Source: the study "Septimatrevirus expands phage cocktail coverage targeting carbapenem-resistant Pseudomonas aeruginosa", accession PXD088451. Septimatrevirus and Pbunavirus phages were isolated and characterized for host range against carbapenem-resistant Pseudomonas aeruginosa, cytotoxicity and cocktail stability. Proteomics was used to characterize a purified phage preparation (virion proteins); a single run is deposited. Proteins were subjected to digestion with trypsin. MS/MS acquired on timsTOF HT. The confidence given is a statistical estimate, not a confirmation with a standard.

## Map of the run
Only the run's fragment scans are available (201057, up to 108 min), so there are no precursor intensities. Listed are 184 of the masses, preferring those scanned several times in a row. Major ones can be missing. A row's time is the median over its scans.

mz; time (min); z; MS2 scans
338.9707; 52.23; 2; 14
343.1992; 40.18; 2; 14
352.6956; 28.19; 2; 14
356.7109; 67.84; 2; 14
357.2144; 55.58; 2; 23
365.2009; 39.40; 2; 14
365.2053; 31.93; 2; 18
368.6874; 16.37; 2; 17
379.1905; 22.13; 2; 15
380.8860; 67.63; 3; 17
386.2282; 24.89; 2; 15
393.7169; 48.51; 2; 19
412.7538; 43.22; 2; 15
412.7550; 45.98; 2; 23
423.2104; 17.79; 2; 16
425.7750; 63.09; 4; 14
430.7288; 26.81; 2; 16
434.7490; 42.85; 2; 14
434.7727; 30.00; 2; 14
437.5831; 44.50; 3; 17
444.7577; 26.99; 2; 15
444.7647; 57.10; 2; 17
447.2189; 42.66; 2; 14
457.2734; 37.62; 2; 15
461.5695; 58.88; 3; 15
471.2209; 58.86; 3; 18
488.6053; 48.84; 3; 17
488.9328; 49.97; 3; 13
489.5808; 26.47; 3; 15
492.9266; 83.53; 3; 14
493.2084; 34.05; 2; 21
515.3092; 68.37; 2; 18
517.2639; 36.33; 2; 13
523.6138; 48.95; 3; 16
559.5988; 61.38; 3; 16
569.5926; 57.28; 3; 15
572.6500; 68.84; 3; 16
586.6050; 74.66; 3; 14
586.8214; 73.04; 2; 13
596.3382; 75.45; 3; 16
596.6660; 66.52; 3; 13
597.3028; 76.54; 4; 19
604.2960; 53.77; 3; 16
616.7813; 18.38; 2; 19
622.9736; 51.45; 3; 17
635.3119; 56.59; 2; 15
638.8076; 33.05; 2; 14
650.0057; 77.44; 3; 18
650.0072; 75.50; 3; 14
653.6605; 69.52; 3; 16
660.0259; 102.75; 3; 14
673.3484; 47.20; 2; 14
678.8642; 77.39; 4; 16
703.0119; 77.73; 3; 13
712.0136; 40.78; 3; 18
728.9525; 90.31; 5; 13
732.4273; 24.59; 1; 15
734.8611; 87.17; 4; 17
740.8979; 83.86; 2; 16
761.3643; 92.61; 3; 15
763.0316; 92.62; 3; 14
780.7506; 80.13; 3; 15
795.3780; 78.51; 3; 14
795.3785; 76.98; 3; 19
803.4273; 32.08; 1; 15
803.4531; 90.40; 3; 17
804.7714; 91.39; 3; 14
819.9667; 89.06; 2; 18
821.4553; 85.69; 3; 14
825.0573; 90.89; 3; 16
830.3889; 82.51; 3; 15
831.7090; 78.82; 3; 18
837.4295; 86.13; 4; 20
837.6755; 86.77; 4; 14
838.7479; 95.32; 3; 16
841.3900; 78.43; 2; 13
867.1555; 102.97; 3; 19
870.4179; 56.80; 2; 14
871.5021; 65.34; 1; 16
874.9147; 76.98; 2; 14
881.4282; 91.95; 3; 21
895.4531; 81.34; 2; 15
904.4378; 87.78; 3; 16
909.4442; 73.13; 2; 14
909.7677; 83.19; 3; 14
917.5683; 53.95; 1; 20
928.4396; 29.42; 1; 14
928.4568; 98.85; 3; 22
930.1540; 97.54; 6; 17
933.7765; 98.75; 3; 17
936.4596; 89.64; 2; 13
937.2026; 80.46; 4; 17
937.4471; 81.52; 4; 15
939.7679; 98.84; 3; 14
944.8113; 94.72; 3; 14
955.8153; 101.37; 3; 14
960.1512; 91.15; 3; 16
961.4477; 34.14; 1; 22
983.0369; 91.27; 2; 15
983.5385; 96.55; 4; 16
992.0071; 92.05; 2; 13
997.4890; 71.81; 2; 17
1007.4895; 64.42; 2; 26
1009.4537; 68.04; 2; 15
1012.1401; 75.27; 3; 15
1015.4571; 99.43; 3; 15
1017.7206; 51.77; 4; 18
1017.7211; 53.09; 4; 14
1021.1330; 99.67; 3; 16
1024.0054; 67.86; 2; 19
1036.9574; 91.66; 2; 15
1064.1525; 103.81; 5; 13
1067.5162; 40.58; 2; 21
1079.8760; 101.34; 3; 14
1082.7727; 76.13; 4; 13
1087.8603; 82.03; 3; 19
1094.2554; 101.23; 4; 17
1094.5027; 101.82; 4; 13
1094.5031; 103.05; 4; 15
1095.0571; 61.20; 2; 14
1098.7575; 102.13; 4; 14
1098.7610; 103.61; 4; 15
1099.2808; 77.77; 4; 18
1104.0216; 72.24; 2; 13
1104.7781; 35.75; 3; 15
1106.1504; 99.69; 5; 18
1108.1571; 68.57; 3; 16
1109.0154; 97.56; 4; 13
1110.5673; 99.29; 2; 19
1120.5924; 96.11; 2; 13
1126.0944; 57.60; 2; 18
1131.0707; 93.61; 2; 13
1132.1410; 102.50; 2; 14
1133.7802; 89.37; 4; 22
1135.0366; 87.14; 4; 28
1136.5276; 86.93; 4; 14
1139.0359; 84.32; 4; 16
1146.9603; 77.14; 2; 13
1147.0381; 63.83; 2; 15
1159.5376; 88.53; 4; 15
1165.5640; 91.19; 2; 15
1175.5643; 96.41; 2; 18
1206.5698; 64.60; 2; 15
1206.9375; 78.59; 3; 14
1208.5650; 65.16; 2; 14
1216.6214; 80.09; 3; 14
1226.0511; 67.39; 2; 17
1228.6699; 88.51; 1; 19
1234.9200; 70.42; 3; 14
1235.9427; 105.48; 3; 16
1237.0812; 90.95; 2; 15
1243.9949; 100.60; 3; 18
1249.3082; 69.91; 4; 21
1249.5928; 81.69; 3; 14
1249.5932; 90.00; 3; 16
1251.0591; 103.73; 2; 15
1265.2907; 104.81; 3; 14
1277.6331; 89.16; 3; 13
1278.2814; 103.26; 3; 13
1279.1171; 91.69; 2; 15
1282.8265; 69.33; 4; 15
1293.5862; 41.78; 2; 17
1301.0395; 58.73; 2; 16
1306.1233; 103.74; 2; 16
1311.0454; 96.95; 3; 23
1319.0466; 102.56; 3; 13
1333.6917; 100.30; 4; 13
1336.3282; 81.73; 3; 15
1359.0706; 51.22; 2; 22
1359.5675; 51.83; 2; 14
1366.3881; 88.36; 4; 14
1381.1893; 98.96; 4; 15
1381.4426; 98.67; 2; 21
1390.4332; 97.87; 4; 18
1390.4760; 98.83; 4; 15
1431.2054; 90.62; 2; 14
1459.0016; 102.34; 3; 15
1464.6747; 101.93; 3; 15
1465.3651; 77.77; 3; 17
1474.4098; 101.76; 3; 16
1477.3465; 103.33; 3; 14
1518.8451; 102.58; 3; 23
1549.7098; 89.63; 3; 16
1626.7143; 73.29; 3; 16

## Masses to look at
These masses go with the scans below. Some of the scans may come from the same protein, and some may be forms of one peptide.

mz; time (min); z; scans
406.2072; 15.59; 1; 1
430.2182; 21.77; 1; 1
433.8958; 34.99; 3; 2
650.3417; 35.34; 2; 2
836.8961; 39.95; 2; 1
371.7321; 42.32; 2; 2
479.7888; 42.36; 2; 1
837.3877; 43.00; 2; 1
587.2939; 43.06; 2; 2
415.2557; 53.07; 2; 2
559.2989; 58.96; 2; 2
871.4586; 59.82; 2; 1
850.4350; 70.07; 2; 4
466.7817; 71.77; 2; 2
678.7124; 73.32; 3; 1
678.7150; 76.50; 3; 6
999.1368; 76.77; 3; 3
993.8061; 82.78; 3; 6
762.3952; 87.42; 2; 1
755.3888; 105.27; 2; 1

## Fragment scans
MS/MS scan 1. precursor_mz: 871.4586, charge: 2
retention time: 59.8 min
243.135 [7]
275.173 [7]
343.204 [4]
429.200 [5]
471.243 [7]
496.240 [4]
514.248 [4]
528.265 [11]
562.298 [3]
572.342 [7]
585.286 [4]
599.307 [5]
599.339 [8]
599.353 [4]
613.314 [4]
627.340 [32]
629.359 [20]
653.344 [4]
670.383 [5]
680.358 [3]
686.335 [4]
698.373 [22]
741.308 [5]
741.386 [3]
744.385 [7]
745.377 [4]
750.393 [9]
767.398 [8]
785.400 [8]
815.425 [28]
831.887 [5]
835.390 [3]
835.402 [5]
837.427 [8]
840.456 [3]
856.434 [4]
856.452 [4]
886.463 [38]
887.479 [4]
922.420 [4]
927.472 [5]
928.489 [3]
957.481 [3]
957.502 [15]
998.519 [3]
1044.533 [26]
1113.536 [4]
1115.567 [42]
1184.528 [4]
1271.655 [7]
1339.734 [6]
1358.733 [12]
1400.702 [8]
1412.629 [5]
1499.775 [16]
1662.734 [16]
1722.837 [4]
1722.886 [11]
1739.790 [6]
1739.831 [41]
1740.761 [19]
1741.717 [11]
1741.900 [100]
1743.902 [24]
Proposed peptides:
#1 LEVEGVASAAADGPSIGAK [99%]
Peak assignments: 1741.900 precursor+, 1115.567 y13+, 886.463 y10+, 627.340 b6+, 815.425 y9+, 1044.533 y12+, 698.373 b7+, 629.359 y7+, 1499.775 y17+, 957.502 y11+, 528.265 b5+, 750.393 y17++, 1400.702 y16+, 599.339 a6+, 785.400 b8+, 767.398 b8-H2O+, 572.342 y6+, 744.385 y8+, 1271.655 y15+, 275.173 y3+, 243.135 b2+, 471.243 b4+, 927.472 b10+, 599.307 y14-NH3++, 856.434 b9+, 514.248 y12-NH3++, 1113.536 b12+, 741.386 y17-H2O++, 998.519 b11+, 680.358 b7-H2O+

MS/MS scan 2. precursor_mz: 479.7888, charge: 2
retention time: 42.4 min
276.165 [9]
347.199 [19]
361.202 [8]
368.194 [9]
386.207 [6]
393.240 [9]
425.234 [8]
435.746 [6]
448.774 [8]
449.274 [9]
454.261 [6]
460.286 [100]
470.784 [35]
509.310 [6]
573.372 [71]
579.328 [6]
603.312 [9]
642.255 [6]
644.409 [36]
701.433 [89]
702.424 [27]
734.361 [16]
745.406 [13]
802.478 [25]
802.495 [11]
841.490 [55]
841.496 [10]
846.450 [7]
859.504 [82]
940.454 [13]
Proposed peptides:
#1 VGTGAIIATR [99%]
Peak assignments: 460.286 y4+, 701.433 y7+, 859.504 y9+, 573.372 y5+, 841.490 y9-H2O+, 644.409 y6+, 470.784 precursor-H2O++, 802.478 y8+, 347.199 y3+, 276.165 y2+, 368.194 b5-H2O+, 386.207 b5+

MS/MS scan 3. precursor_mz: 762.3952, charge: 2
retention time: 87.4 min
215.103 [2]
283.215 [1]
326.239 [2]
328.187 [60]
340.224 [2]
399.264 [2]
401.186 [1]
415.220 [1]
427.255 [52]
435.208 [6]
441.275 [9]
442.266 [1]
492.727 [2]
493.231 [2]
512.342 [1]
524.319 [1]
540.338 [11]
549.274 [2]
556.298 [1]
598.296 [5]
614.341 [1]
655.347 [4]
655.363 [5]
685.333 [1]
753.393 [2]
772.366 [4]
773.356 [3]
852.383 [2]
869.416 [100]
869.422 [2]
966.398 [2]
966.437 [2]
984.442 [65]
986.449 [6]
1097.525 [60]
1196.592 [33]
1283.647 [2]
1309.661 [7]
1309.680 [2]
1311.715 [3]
Proposed peptides:
#1 DVLVLDPSSEFFR [99%]
Peak assignments: 869.416 y7+, 984.442 y8+, 1097.525 y9+, 328.187 b3+, 427.255 b4+, 1196.592 y10+, 540.338 b5+, 435.208 y7++, 598.296 y4+, 655.363 b6+, 772.366 y6+, 655.347 y11++, 215.103 b2+, 493.231 y8++ iso1, 1309.680 y11+, 492.727 y8++, 966.437 y8-H2O+, 399.264 a4+, 852.383 y7-NH3+, 549.274 y9++, 753.393 precursor-H2O++, 685.333 y5+, 512.342 a5+

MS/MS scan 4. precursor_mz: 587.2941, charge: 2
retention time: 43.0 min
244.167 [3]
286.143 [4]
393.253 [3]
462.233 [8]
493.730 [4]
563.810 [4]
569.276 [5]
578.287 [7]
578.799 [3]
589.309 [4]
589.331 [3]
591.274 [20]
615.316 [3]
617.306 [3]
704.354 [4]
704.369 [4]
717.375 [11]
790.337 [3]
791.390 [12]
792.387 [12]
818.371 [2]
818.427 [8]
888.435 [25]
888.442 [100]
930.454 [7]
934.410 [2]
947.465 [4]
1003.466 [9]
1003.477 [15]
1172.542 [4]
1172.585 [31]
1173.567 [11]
Proposed peptides:
#1 GIDPSLEESAR [99%]
Peak assignments: 888.442 y8+, 591.274 y5+, 791.390 y7+, 1173.567 precursor+, 1003.466 y9+, 462.233 y4+, 578.287 precursor-H2O++, 704.354 y6+, 286.143 b3+, 493.730 y9-NH3++

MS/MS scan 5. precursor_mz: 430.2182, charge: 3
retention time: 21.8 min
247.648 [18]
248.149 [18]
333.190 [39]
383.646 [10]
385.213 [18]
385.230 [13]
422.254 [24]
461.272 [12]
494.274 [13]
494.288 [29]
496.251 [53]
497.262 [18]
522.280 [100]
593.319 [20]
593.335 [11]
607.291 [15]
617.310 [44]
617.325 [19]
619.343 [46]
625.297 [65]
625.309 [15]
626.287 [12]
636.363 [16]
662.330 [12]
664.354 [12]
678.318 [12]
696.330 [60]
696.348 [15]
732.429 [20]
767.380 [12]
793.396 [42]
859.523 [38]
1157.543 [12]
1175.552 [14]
Proposed peptides:
#1 IRDHAAEYSAR [65%]
#2 LRDHAAEYSAR [30%]
The I/L forms fit the peaks equally well.
Peak assignments under the best match: 522.280 b4+, 625.297 y5+, 696.330 y6+, 496.251 y4+, 793.396 b7+, 333.190 y3+, 494.288 a4+, 593.319 b5+, 385.213 b3+, 636.363 a6+, 607.291 y5-H2O+, 1175.552 y10+, 664.354 b6+, 1157.543 y10-H2O+, 767.380 y7+, 678.318 y6-H2O+

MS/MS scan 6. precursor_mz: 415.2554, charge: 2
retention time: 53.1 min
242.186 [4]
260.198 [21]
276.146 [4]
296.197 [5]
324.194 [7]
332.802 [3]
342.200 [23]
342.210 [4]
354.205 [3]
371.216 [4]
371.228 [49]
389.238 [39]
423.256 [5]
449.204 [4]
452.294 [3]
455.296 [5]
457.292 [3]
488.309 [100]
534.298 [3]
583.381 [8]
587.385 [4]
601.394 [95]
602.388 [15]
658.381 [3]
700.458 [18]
Proposed peptides:
#1 EVLVELK [99%]
Peak assignments: 488.309 y4+, 601.394 y5+, 371.228 y3-H2O+, 389.238 y3+, 342.200 b3+, 260.198 y2+, 700.458 y6+, 583.381 y5-H2O+, 324.194 b3-H2O+, 423.256 b4-H2O+, 242.186 y2-H2O+

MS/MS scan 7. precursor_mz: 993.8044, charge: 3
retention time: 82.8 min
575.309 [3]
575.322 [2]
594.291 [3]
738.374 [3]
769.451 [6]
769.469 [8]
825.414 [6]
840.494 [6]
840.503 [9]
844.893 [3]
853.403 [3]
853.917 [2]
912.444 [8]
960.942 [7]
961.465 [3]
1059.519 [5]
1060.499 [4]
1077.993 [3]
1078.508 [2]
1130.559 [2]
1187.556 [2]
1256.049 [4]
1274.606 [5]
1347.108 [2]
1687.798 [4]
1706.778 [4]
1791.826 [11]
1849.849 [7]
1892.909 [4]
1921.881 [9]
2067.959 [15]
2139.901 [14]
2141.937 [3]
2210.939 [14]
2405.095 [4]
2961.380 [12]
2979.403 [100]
Proposed peptides:
#1 KVELWIAPSSC[+57.0215]TDSMSGAFSSYSAELR [90%]
Peak assignments: 2979.403 precursor+, 2067.959 b19+, 2139.901 y20+, 2210.939 y21+, 769.469 b6+, 912.444 y8+, 960.942 b18++, 1849.849 b17+, 825.414 y7+, 840.494 b7+, 1274.606 y12+, 1059.519 y9+, 2405.095 b22+, 1687.798 b15-H2O+, 575.309 y5+, 844.893 b15-NH3++, 1077.993 b20++, 738.374 y6+, 594.291 y11++, 853.403 b15++, 1187.556 y11+, 1130.559 y10+

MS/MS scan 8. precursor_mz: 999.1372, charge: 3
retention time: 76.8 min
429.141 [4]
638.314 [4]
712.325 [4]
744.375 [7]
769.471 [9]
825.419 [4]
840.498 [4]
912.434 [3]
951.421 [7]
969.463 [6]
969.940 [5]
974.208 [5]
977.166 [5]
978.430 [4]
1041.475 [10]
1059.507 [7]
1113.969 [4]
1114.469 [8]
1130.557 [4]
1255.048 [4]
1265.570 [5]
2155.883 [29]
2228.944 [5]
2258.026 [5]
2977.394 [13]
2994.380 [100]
Relative to scan 7, the neutral mass is about 16.00 Da heavier. Shared peaks include that scan's b6+, b7+, y7+, y8+, y9+ and y10+. Shifted by that mass: scan 7's y20+ to 2155.883.
Proposed peptides:
#1 KVELWIAPSSC[+57.0215]TDSM[+15.9949]SGAFSSYSAELR [90%]
Peak assignments: 2155.883 y20+, 769.471 b6+, 1114.469 y21++ iso1, 744.375 b13++, 1059.507 y9+, 2258.026 b21+, 1130.557 y10+, 825.419 y7+, 1113.969 y21++, 1255.048 y23-NH3++, 840.498 b7+, 912.434 y8+

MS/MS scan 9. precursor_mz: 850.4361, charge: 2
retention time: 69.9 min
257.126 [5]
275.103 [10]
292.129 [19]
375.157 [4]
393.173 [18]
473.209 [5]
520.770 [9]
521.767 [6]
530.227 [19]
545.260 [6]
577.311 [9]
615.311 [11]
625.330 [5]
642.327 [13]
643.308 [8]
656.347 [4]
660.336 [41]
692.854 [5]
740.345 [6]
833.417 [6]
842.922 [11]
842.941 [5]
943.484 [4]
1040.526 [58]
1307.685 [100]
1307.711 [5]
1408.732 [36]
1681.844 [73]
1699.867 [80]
Proposed peptides:
#1 QYTPGLPGDLIEDGPK [40%]
Peak assignments: 1307.685 y13+, 1040.526 y10+, 660.336 b6+, 1408.732 y14+, 292.129 b2+, 530.227 b5-NH3+, 393.173 b3+, 642.327 b6-H2O+, 275.103 b2-NH3+, 577.311 y11++, 520.770 y10++, 643.308 b6-NH3+, 545.260 y5+, 473.209 b4-NH3+, 943.484 y9+

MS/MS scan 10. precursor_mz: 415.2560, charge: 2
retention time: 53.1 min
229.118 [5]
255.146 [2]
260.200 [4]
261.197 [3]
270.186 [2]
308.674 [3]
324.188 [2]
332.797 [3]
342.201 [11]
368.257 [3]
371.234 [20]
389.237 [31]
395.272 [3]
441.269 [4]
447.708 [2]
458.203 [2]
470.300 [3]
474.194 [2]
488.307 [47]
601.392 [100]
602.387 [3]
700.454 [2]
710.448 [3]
The same precursor as scan 6 and at about the same time. The peaks in common include scan 6's b3+, y2+, y3+, y4+, y5+ and y6+.
Proposed peptides:
#1 EVLVELK [99%]
Peak assignments: 601.392 y5+, 488.307 y4+, 389.237 y3+, 371.234 y3-H2O+, 342.201 b3+, 229.118 b2+, 441.269 b4+, 260.200 y2+, 470.300 y4-H2O+, 700.454 y6+, 324.188 b3-H2O+

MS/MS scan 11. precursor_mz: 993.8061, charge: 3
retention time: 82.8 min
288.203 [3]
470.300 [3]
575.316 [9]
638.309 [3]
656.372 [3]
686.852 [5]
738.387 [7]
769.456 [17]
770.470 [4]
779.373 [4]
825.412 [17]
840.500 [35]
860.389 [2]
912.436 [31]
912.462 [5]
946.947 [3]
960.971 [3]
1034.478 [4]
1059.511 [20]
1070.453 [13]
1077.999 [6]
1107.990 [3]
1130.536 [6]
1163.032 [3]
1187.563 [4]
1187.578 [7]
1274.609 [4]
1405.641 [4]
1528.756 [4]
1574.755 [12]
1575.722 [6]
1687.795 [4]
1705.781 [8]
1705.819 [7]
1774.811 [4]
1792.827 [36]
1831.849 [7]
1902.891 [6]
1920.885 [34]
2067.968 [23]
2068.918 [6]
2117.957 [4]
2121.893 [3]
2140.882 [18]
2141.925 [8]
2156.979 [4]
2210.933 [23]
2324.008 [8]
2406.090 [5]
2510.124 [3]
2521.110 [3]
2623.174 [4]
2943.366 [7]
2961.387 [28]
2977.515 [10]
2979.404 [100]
Same precursor as scan 7 and at about the same time. Recurring here: scan 7's y6+, y7+, y8+, y9+, y10+, y11+, y12+ and y21+.
Proposed peptides:
#1 KVELWIAPSSC[+57.0215]TDSMSGAFSSYSAELR [99%]
Peak assignments: 2979.404 precursor+, 1792.827 b16+, 840.500 b7+, 1920.885 b18+, 912.436 y8+, 2210.933 y21+, 2067.968 b19+, 1059.511 y9+, 825.412 y7+, 769.456 b6+, 1070.453 y20++, 1574.755 b14+, 575.316 y5+, 1705.781 b15+, 2324.008 y22+, 1831.849 b17-H2O+, 738.387 y6+, 1130.536 y10+, 1077.999 b20++, 1902.891 b18-H2O+, 686.852 b12++, 779.373 b14-NH3++, 1405.641 y13+, 2623.174 y24+, 1774.811 b16-H2O+, 1034.478 b19++, 1187.563 y11+, 1687.795 b15-H2O+, 1274.609 y12+, 2121.893 y20-H2O+, 470.300 b4+, 656.372 b5+, 288.203 y2+, 2510.124 y23+

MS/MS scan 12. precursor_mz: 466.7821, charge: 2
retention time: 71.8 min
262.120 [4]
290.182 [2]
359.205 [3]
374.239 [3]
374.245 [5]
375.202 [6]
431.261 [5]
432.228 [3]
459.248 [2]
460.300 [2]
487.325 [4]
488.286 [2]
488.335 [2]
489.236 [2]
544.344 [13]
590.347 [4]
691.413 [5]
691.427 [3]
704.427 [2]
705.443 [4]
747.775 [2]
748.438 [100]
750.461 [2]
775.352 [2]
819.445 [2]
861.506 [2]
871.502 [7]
Proposed peptides:
#1 AIGFGLLGGK [99%]
Peak assignments: 748.438 y8+, 544.344 y6+, 375.202 int. IGFG, 691.413 y7+, 431.261 y9++, 487.325 y5+, 262.120 int. GFG, 374.239 y4+, 861.506 y9+

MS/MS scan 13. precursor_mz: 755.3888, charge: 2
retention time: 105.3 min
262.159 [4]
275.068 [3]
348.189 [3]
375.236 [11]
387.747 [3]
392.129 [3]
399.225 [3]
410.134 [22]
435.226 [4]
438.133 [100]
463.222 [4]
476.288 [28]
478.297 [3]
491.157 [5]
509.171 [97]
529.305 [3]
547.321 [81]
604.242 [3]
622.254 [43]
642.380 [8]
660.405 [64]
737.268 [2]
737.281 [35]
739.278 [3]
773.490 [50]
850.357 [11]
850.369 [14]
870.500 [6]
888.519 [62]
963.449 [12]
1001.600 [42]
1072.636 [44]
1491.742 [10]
Proposed peptides:
#1 [+27.9949]-MDYALDLIATLSR [85%]
Peak assignments: 438.133 b3+, 509.171 b4+, 547.321 y5+, 660.405 y6+, 888.519 y8+, 773.490 y7+, 1072.636 y10+, 622.254 b5+, 1001.600 y9+, 737.281 b6+, 476.288 y4+, 410.134 a3+, 850.369 b7+, 963.449 b8+, 375.236 y3+, 870.500 y8-H2O+, 491.157 b4-H2O+, 463.222 int. DYAL, 529.305 y5-H2O+, 604.242 b5-H2O+, 275.068 b2+

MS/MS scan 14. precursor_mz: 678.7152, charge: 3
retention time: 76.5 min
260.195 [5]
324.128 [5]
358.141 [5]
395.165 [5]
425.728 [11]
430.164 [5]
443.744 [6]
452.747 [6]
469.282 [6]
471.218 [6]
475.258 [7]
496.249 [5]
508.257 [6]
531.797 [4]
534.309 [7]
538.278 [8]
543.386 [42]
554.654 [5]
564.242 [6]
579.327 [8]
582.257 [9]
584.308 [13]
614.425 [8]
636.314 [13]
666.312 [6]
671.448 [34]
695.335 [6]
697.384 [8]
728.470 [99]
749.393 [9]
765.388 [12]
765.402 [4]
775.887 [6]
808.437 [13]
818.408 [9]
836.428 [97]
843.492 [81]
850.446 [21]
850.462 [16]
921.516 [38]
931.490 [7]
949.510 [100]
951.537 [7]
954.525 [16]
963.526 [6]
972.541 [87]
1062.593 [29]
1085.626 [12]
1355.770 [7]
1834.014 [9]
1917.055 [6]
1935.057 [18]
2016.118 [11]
Proposed peptides:
#1 VTLQHGEALLEDGGAGLILK [99%]
Peak assignments: 949.510 b9+, 728.470 y8+, 836.428 b8+, 972.541 y10+, 843.492 y9+, 543.386 y5+, 921.516 a9+, 671.448 y7+, 1062.593 b10+, 1935.057 y19+, 954.525 y10-H2O+, 808.437 a8+, 765.388 b7+, 1085.626 y11+, 818.408 b8-H2O+, 1834.014 y18+, 579.327 b5+, 614.425 y6+, 475.258 b9++, 534.309 y11-H2O++, 931.490 b9-H2O+, 1917.055 y19-H2O+, 395.165 int. HGEA, 260.195 y2+, 324.128 int. HGE, 531.797 b10++

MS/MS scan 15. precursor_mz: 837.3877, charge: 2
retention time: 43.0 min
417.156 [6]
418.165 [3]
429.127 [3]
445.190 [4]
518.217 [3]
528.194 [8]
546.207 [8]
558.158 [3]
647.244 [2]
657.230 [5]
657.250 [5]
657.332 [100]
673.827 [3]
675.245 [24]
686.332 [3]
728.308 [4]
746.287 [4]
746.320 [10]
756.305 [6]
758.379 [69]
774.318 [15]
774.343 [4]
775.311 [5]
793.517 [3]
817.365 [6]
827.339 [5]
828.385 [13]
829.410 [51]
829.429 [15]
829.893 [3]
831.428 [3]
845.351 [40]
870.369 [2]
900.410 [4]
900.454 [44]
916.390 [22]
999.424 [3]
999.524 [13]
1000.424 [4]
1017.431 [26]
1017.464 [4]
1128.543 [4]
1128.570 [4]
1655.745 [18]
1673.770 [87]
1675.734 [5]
Proposed peptides:
#1 N[+0.9840]DVSEEVAATPGQEAR [90%]
Peak assignments: 657.332 y6+, 1673.770 precursor+, 758.379 y7+, 829.410 y8+, 900.454 y9+, 845.351 b8+, 1017.431 b10+, 675.245 b6+, 916.390 b9+, 774.318 b7+, 828.385 precursor-H2O++, 999.524 y10+, 746.320 a7+, 546.207 b5+, 528.194 b5-H2O+, 756.305 b7-H2O+, 417.156 b4+, 827.339 b8-H2O+, 657.230 b6-H2O+, 1128.570 y11+, 445.190 int. VSEE, 1000.424 b10-NH3+, 999.424 b10-H2O+

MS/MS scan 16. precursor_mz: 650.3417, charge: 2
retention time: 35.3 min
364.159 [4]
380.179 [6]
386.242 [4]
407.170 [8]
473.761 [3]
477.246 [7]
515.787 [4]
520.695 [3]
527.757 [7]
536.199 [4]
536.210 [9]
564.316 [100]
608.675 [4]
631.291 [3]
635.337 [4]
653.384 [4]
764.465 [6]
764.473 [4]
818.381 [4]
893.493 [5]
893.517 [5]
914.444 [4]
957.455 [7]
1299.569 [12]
Proposed peptides:
#1 GDPHELPPAPAAK [90%]
Peak assignments: 564.316 y11++, 536.210 b5+, 407.170 b4+, 477.246 int. PHEL, 764.465 y8+, 893.517 y9+, 386.242 y4+, 515.787 y10++, 914.444 b9+, 631.291 b6-H2O+

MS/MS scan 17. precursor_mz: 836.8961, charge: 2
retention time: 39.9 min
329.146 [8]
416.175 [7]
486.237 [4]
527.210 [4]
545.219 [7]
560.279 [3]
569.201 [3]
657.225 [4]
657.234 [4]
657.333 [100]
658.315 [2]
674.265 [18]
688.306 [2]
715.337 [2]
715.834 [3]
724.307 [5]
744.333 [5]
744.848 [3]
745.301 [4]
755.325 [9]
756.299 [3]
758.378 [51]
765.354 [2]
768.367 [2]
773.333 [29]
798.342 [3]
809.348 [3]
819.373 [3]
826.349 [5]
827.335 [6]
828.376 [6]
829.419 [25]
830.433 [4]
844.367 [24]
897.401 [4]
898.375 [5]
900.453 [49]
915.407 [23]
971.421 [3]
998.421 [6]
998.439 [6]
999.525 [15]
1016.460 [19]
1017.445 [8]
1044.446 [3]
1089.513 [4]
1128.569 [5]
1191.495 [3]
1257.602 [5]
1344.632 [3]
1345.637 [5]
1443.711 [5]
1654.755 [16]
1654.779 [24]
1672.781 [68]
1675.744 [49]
Against scan 15, this peptide measures about 0.98 Da lighter. Shared peaks include scan 15's y6+, y7+, y8+, y9+, y10+ and y11+. Moved by the same mass: scan 15's b4+ to 416.175, b5+ to 545.219, b6+ to 674.265, b7+ to 773.333, b8+ to 844.367.
Proposed peptides:
#1 NDVSEEVAATPGQEAR [99%]
Peak assignments: 657.333 y6+, 1672.781 precursor+, 758.378 y7+, 900.453 y9+, 773.333 b7+, 829.419 y8+, 844.367 b8+, 915.407 b9+, 1016.460 b10+, 674.265 b6+, 999.525 y10+, 755.325 b7-H2O+, 329.146 b3+, 416.175 b4+, 545.219 b5+, 998.439 b10-H2O+, 828.376 precursor-NH3++, 827.335 b8-NH3+, 1128.569 y11+, 1257.602 y12+, 826.349 b8-H2O+, 1443.711 y14+, 898.375 b9-NH3+, 527.210 b5-H2O+, 657.234 b6-NH3+, 897.401 b9-H2O+, 486.237 y4-NH3+, 756.299 b7-NH3+, 1344.632 y13+, 560.279 y5+

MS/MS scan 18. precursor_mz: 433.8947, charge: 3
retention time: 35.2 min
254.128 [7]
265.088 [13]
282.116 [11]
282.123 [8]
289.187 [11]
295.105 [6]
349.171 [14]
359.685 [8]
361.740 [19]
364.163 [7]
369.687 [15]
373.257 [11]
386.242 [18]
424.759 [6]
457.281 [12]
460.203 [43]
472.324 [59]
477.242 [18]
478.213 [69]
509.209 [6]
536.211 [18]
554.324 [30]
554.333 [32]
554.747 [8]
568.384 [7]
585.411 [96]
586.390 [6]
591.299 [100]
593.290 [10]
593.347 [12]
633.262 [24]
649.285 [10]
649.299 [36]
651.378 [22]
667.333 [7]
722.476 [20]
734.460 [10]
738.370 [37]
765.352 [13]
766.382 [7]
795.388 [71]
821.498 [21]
Proposed peptides:
#1 GDPHELPPAPAAK [99%]
Peak assignments: 649.299 b6+, 554.333 y6+, 651.378 y7+, 386.242 y4+, 536.211 b5+, 457.281 y5+, 289.187 y3+

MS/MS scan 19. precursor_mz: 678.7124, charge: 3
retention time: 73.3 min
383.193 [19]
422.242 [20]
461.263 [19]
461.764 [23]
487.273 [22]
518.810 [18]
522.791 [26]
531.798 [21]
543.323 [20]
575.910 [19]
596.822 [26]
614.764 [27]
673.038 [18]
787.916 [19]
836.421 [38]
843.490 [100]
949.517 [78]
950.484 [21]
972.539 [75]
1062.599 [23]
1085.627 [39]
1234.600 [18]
The same precursor as scan 14, but 3 min earlier. The peaks in common include that scan's b8+, b9+, b10+, b10++, y9+, y10+ and y11+.
Proposed peptides:
#1 VTLQHGEALLEDGGAGLILK [90%]
Peak assignments: 843.490 y9+, 949.517 b9+, 972.539 y10+, 1085.627 y11+, 836.421 b8+, 522.791 b10-H2O++, 1062.599 b10+, 531.798 b10++, 422.242 y9++, 543.323 y11++, 383.193 b7++, 787.916 y16-H2O++, 673.038 precursor-NH3+++

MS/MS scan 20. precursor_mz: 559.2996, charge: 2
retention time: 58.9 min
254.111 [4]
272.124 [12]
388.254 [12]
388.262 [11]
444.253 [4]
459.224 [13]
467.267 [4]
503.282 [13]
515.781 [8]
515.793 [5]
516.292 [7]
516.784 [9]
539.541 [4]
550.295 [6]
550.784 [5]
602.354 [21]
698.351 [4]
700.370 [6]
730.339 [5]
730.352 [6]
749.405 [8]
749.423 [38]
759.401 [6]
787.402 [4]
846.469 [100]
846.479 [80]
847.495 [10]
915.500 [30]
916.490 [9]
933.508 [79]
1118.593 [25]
Proposed peptides:
#1 SPSPFVDLGAK [50%]
#2 SPSPFVDIGAK [50%]
The I/L forms fit the peaks equally well.
Peak assignments under the best match: 846.469 y8+, 933.508 y9+, 749.423 y7+, 915.500 y9-H2O+, 602.354 y6+, 503.282 y5+, 459.224 int. PFVD, 272.124 b3+, 388.254 y4+, 515.781 y10++, 550.295 precursor-H2O++, 550.784 precursor-NH3++, 730.339 b7+, 254.111 b3-H2O+

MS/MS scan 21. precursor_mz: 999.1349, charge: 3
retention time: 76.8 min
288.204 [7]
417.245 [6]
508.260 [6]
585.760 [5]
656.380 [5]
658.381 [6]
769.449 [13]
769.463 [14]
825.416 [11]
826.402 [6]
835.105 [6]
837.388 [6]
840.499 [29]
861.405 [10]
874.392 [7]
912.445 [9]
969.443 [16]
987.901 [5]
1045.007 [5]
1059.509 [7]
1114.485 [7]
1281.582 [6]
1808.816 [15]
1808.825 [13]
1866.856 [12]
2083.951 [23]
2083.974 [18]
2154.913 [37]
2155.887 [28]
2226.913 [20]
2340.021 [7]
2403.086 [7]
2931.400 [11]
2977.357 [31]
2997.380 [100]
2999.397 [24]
The same precursor as scan 8 and at about the same time. Recurring here: that scan's b6+, b7+, y7+, y8+, y9+ and y20+.
Proposed peptides:
#1 KVELWIAPSSC[+57.0215]TDSM[+15.9949]SGAFSSYSAELR [90%]
Peak assignments: 840.499 b7+, 2155.887 y20+, 2083.951 b19+, 2226.913 y21+, 1808.816 b16+, 769.463 b6+, 825.416 y7+, 861.405 b15++, 912.445 y8+, 1059.509 y9+, 288.204 y2+, 2340.021 y22+, 2403.086 b22-H2O+, 417.245 y3+, 1281.582 b24-NH3++, 656.380 b5+

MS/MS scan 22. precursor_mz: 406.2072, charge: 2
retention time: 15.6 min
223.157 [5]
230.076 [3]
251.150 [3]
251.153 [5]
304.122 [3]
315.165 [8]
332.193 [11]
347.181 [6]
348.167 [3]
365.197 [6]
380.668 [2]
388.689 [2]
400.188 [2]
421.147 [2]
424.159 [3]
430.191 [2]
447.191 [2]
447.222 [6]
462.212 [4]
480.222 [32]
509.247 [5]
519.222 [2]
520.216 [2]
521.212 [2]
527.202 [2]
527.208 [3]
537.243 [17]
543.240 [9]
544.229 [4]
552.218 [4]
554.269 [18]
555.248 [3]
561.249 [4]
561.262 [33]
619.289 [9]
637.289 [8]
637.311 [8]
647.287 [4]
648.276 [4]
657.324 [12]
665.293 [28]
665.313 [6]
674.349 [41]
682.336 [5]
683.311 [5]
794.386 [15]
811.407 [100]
Proposed peptides:
#1 HLNDGQK [99%]
Peak assignments: 811.407 precursor+, 674.349 y6+, 561.262 y5+, 480.222 b4+, 665.293 b6+, 537.243 b5+, 657.324 y6-NH3+, 332.193 y3+, 637.311 a6+, 315.165 y3-NH3+, 347.181 b3-H2O+, 447.222 y4+, 365.197 b3+, 223.157 a2+, 509.247 a5+, 544.229 y5-NH3+, 648.276 b6-NH3+, 647.287 b6-H2O+, 462.212 b4-H2O+, 230.076 int. ND, 251.150 b2+, 348.167 b3-NH3+, 430.191 y4-NH3+, 520.216 b5-NH3+

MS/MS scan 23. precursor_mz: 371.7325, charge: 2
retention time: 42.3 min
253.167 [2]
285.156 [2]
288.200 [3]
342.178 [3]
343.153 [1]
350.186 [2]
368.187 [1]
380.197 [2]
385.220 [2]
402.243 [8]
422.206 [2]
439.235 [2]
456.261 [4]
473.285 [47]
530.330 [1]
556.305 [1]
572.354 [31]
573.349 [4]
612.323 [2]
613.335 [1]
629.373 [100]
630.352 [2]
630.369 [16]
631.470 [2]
Proposed peptides:
#1 LGVANIR [95%]
Peak assignments: 629.373 y6+, 473.285 y4+, 572.354 y5+, 402.243 y3+, 456.261 y4-NH3+, 288.200 y2+, 342.178 int. GVAN, 385.220 y3-NH3+, 285.156 int. VAN

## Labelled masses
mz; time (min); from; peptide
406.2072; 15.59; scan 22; HLNDGQK
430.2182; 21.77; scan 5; IRDHAAEYSAR (I or L uncertain)
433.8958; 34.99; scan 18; GDPHELPPAPAAK
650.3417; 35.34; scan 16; GDPHELPPAPAAK
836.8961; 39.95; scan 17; NDVSEEVAATPGQEAR
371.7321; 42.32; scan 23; LGVANIR
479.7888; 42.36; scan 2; VGTGAIIATR
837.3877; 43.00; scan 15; N[+0.9840]DVSEEVAATPGQEAR
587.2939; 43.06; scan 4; GIDPSLEESAR
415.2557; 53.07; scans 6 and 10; EVLVELK
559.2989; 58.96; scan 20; SPSPFVDLGAK (I or L uncertain)
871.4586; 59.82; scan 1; LEVEGVASAAADGPSIGAK
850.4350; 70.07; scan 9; QYTPGLPGDLIEDGPK (only a guess)
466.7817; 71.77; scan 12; AIGFGLLGGK
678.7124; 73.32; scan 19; VTLQHGEALLEDGGAGLILK
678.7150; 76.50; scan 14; VTLQHGEALLEDGGAGLILK
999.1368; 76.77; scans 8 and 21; KVELWIAPSSC[+57.0215]TDSM[+15.9949]SGAFSSYSAELR
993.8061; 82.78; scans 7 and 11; KVELWIAPSSC[+57.0215]TDSMSGAFSSYSAELR
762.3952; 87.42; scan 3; DVLVLDPSSEFFR
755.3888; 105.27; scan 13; [+27.9949]-MDYALDLIATLSR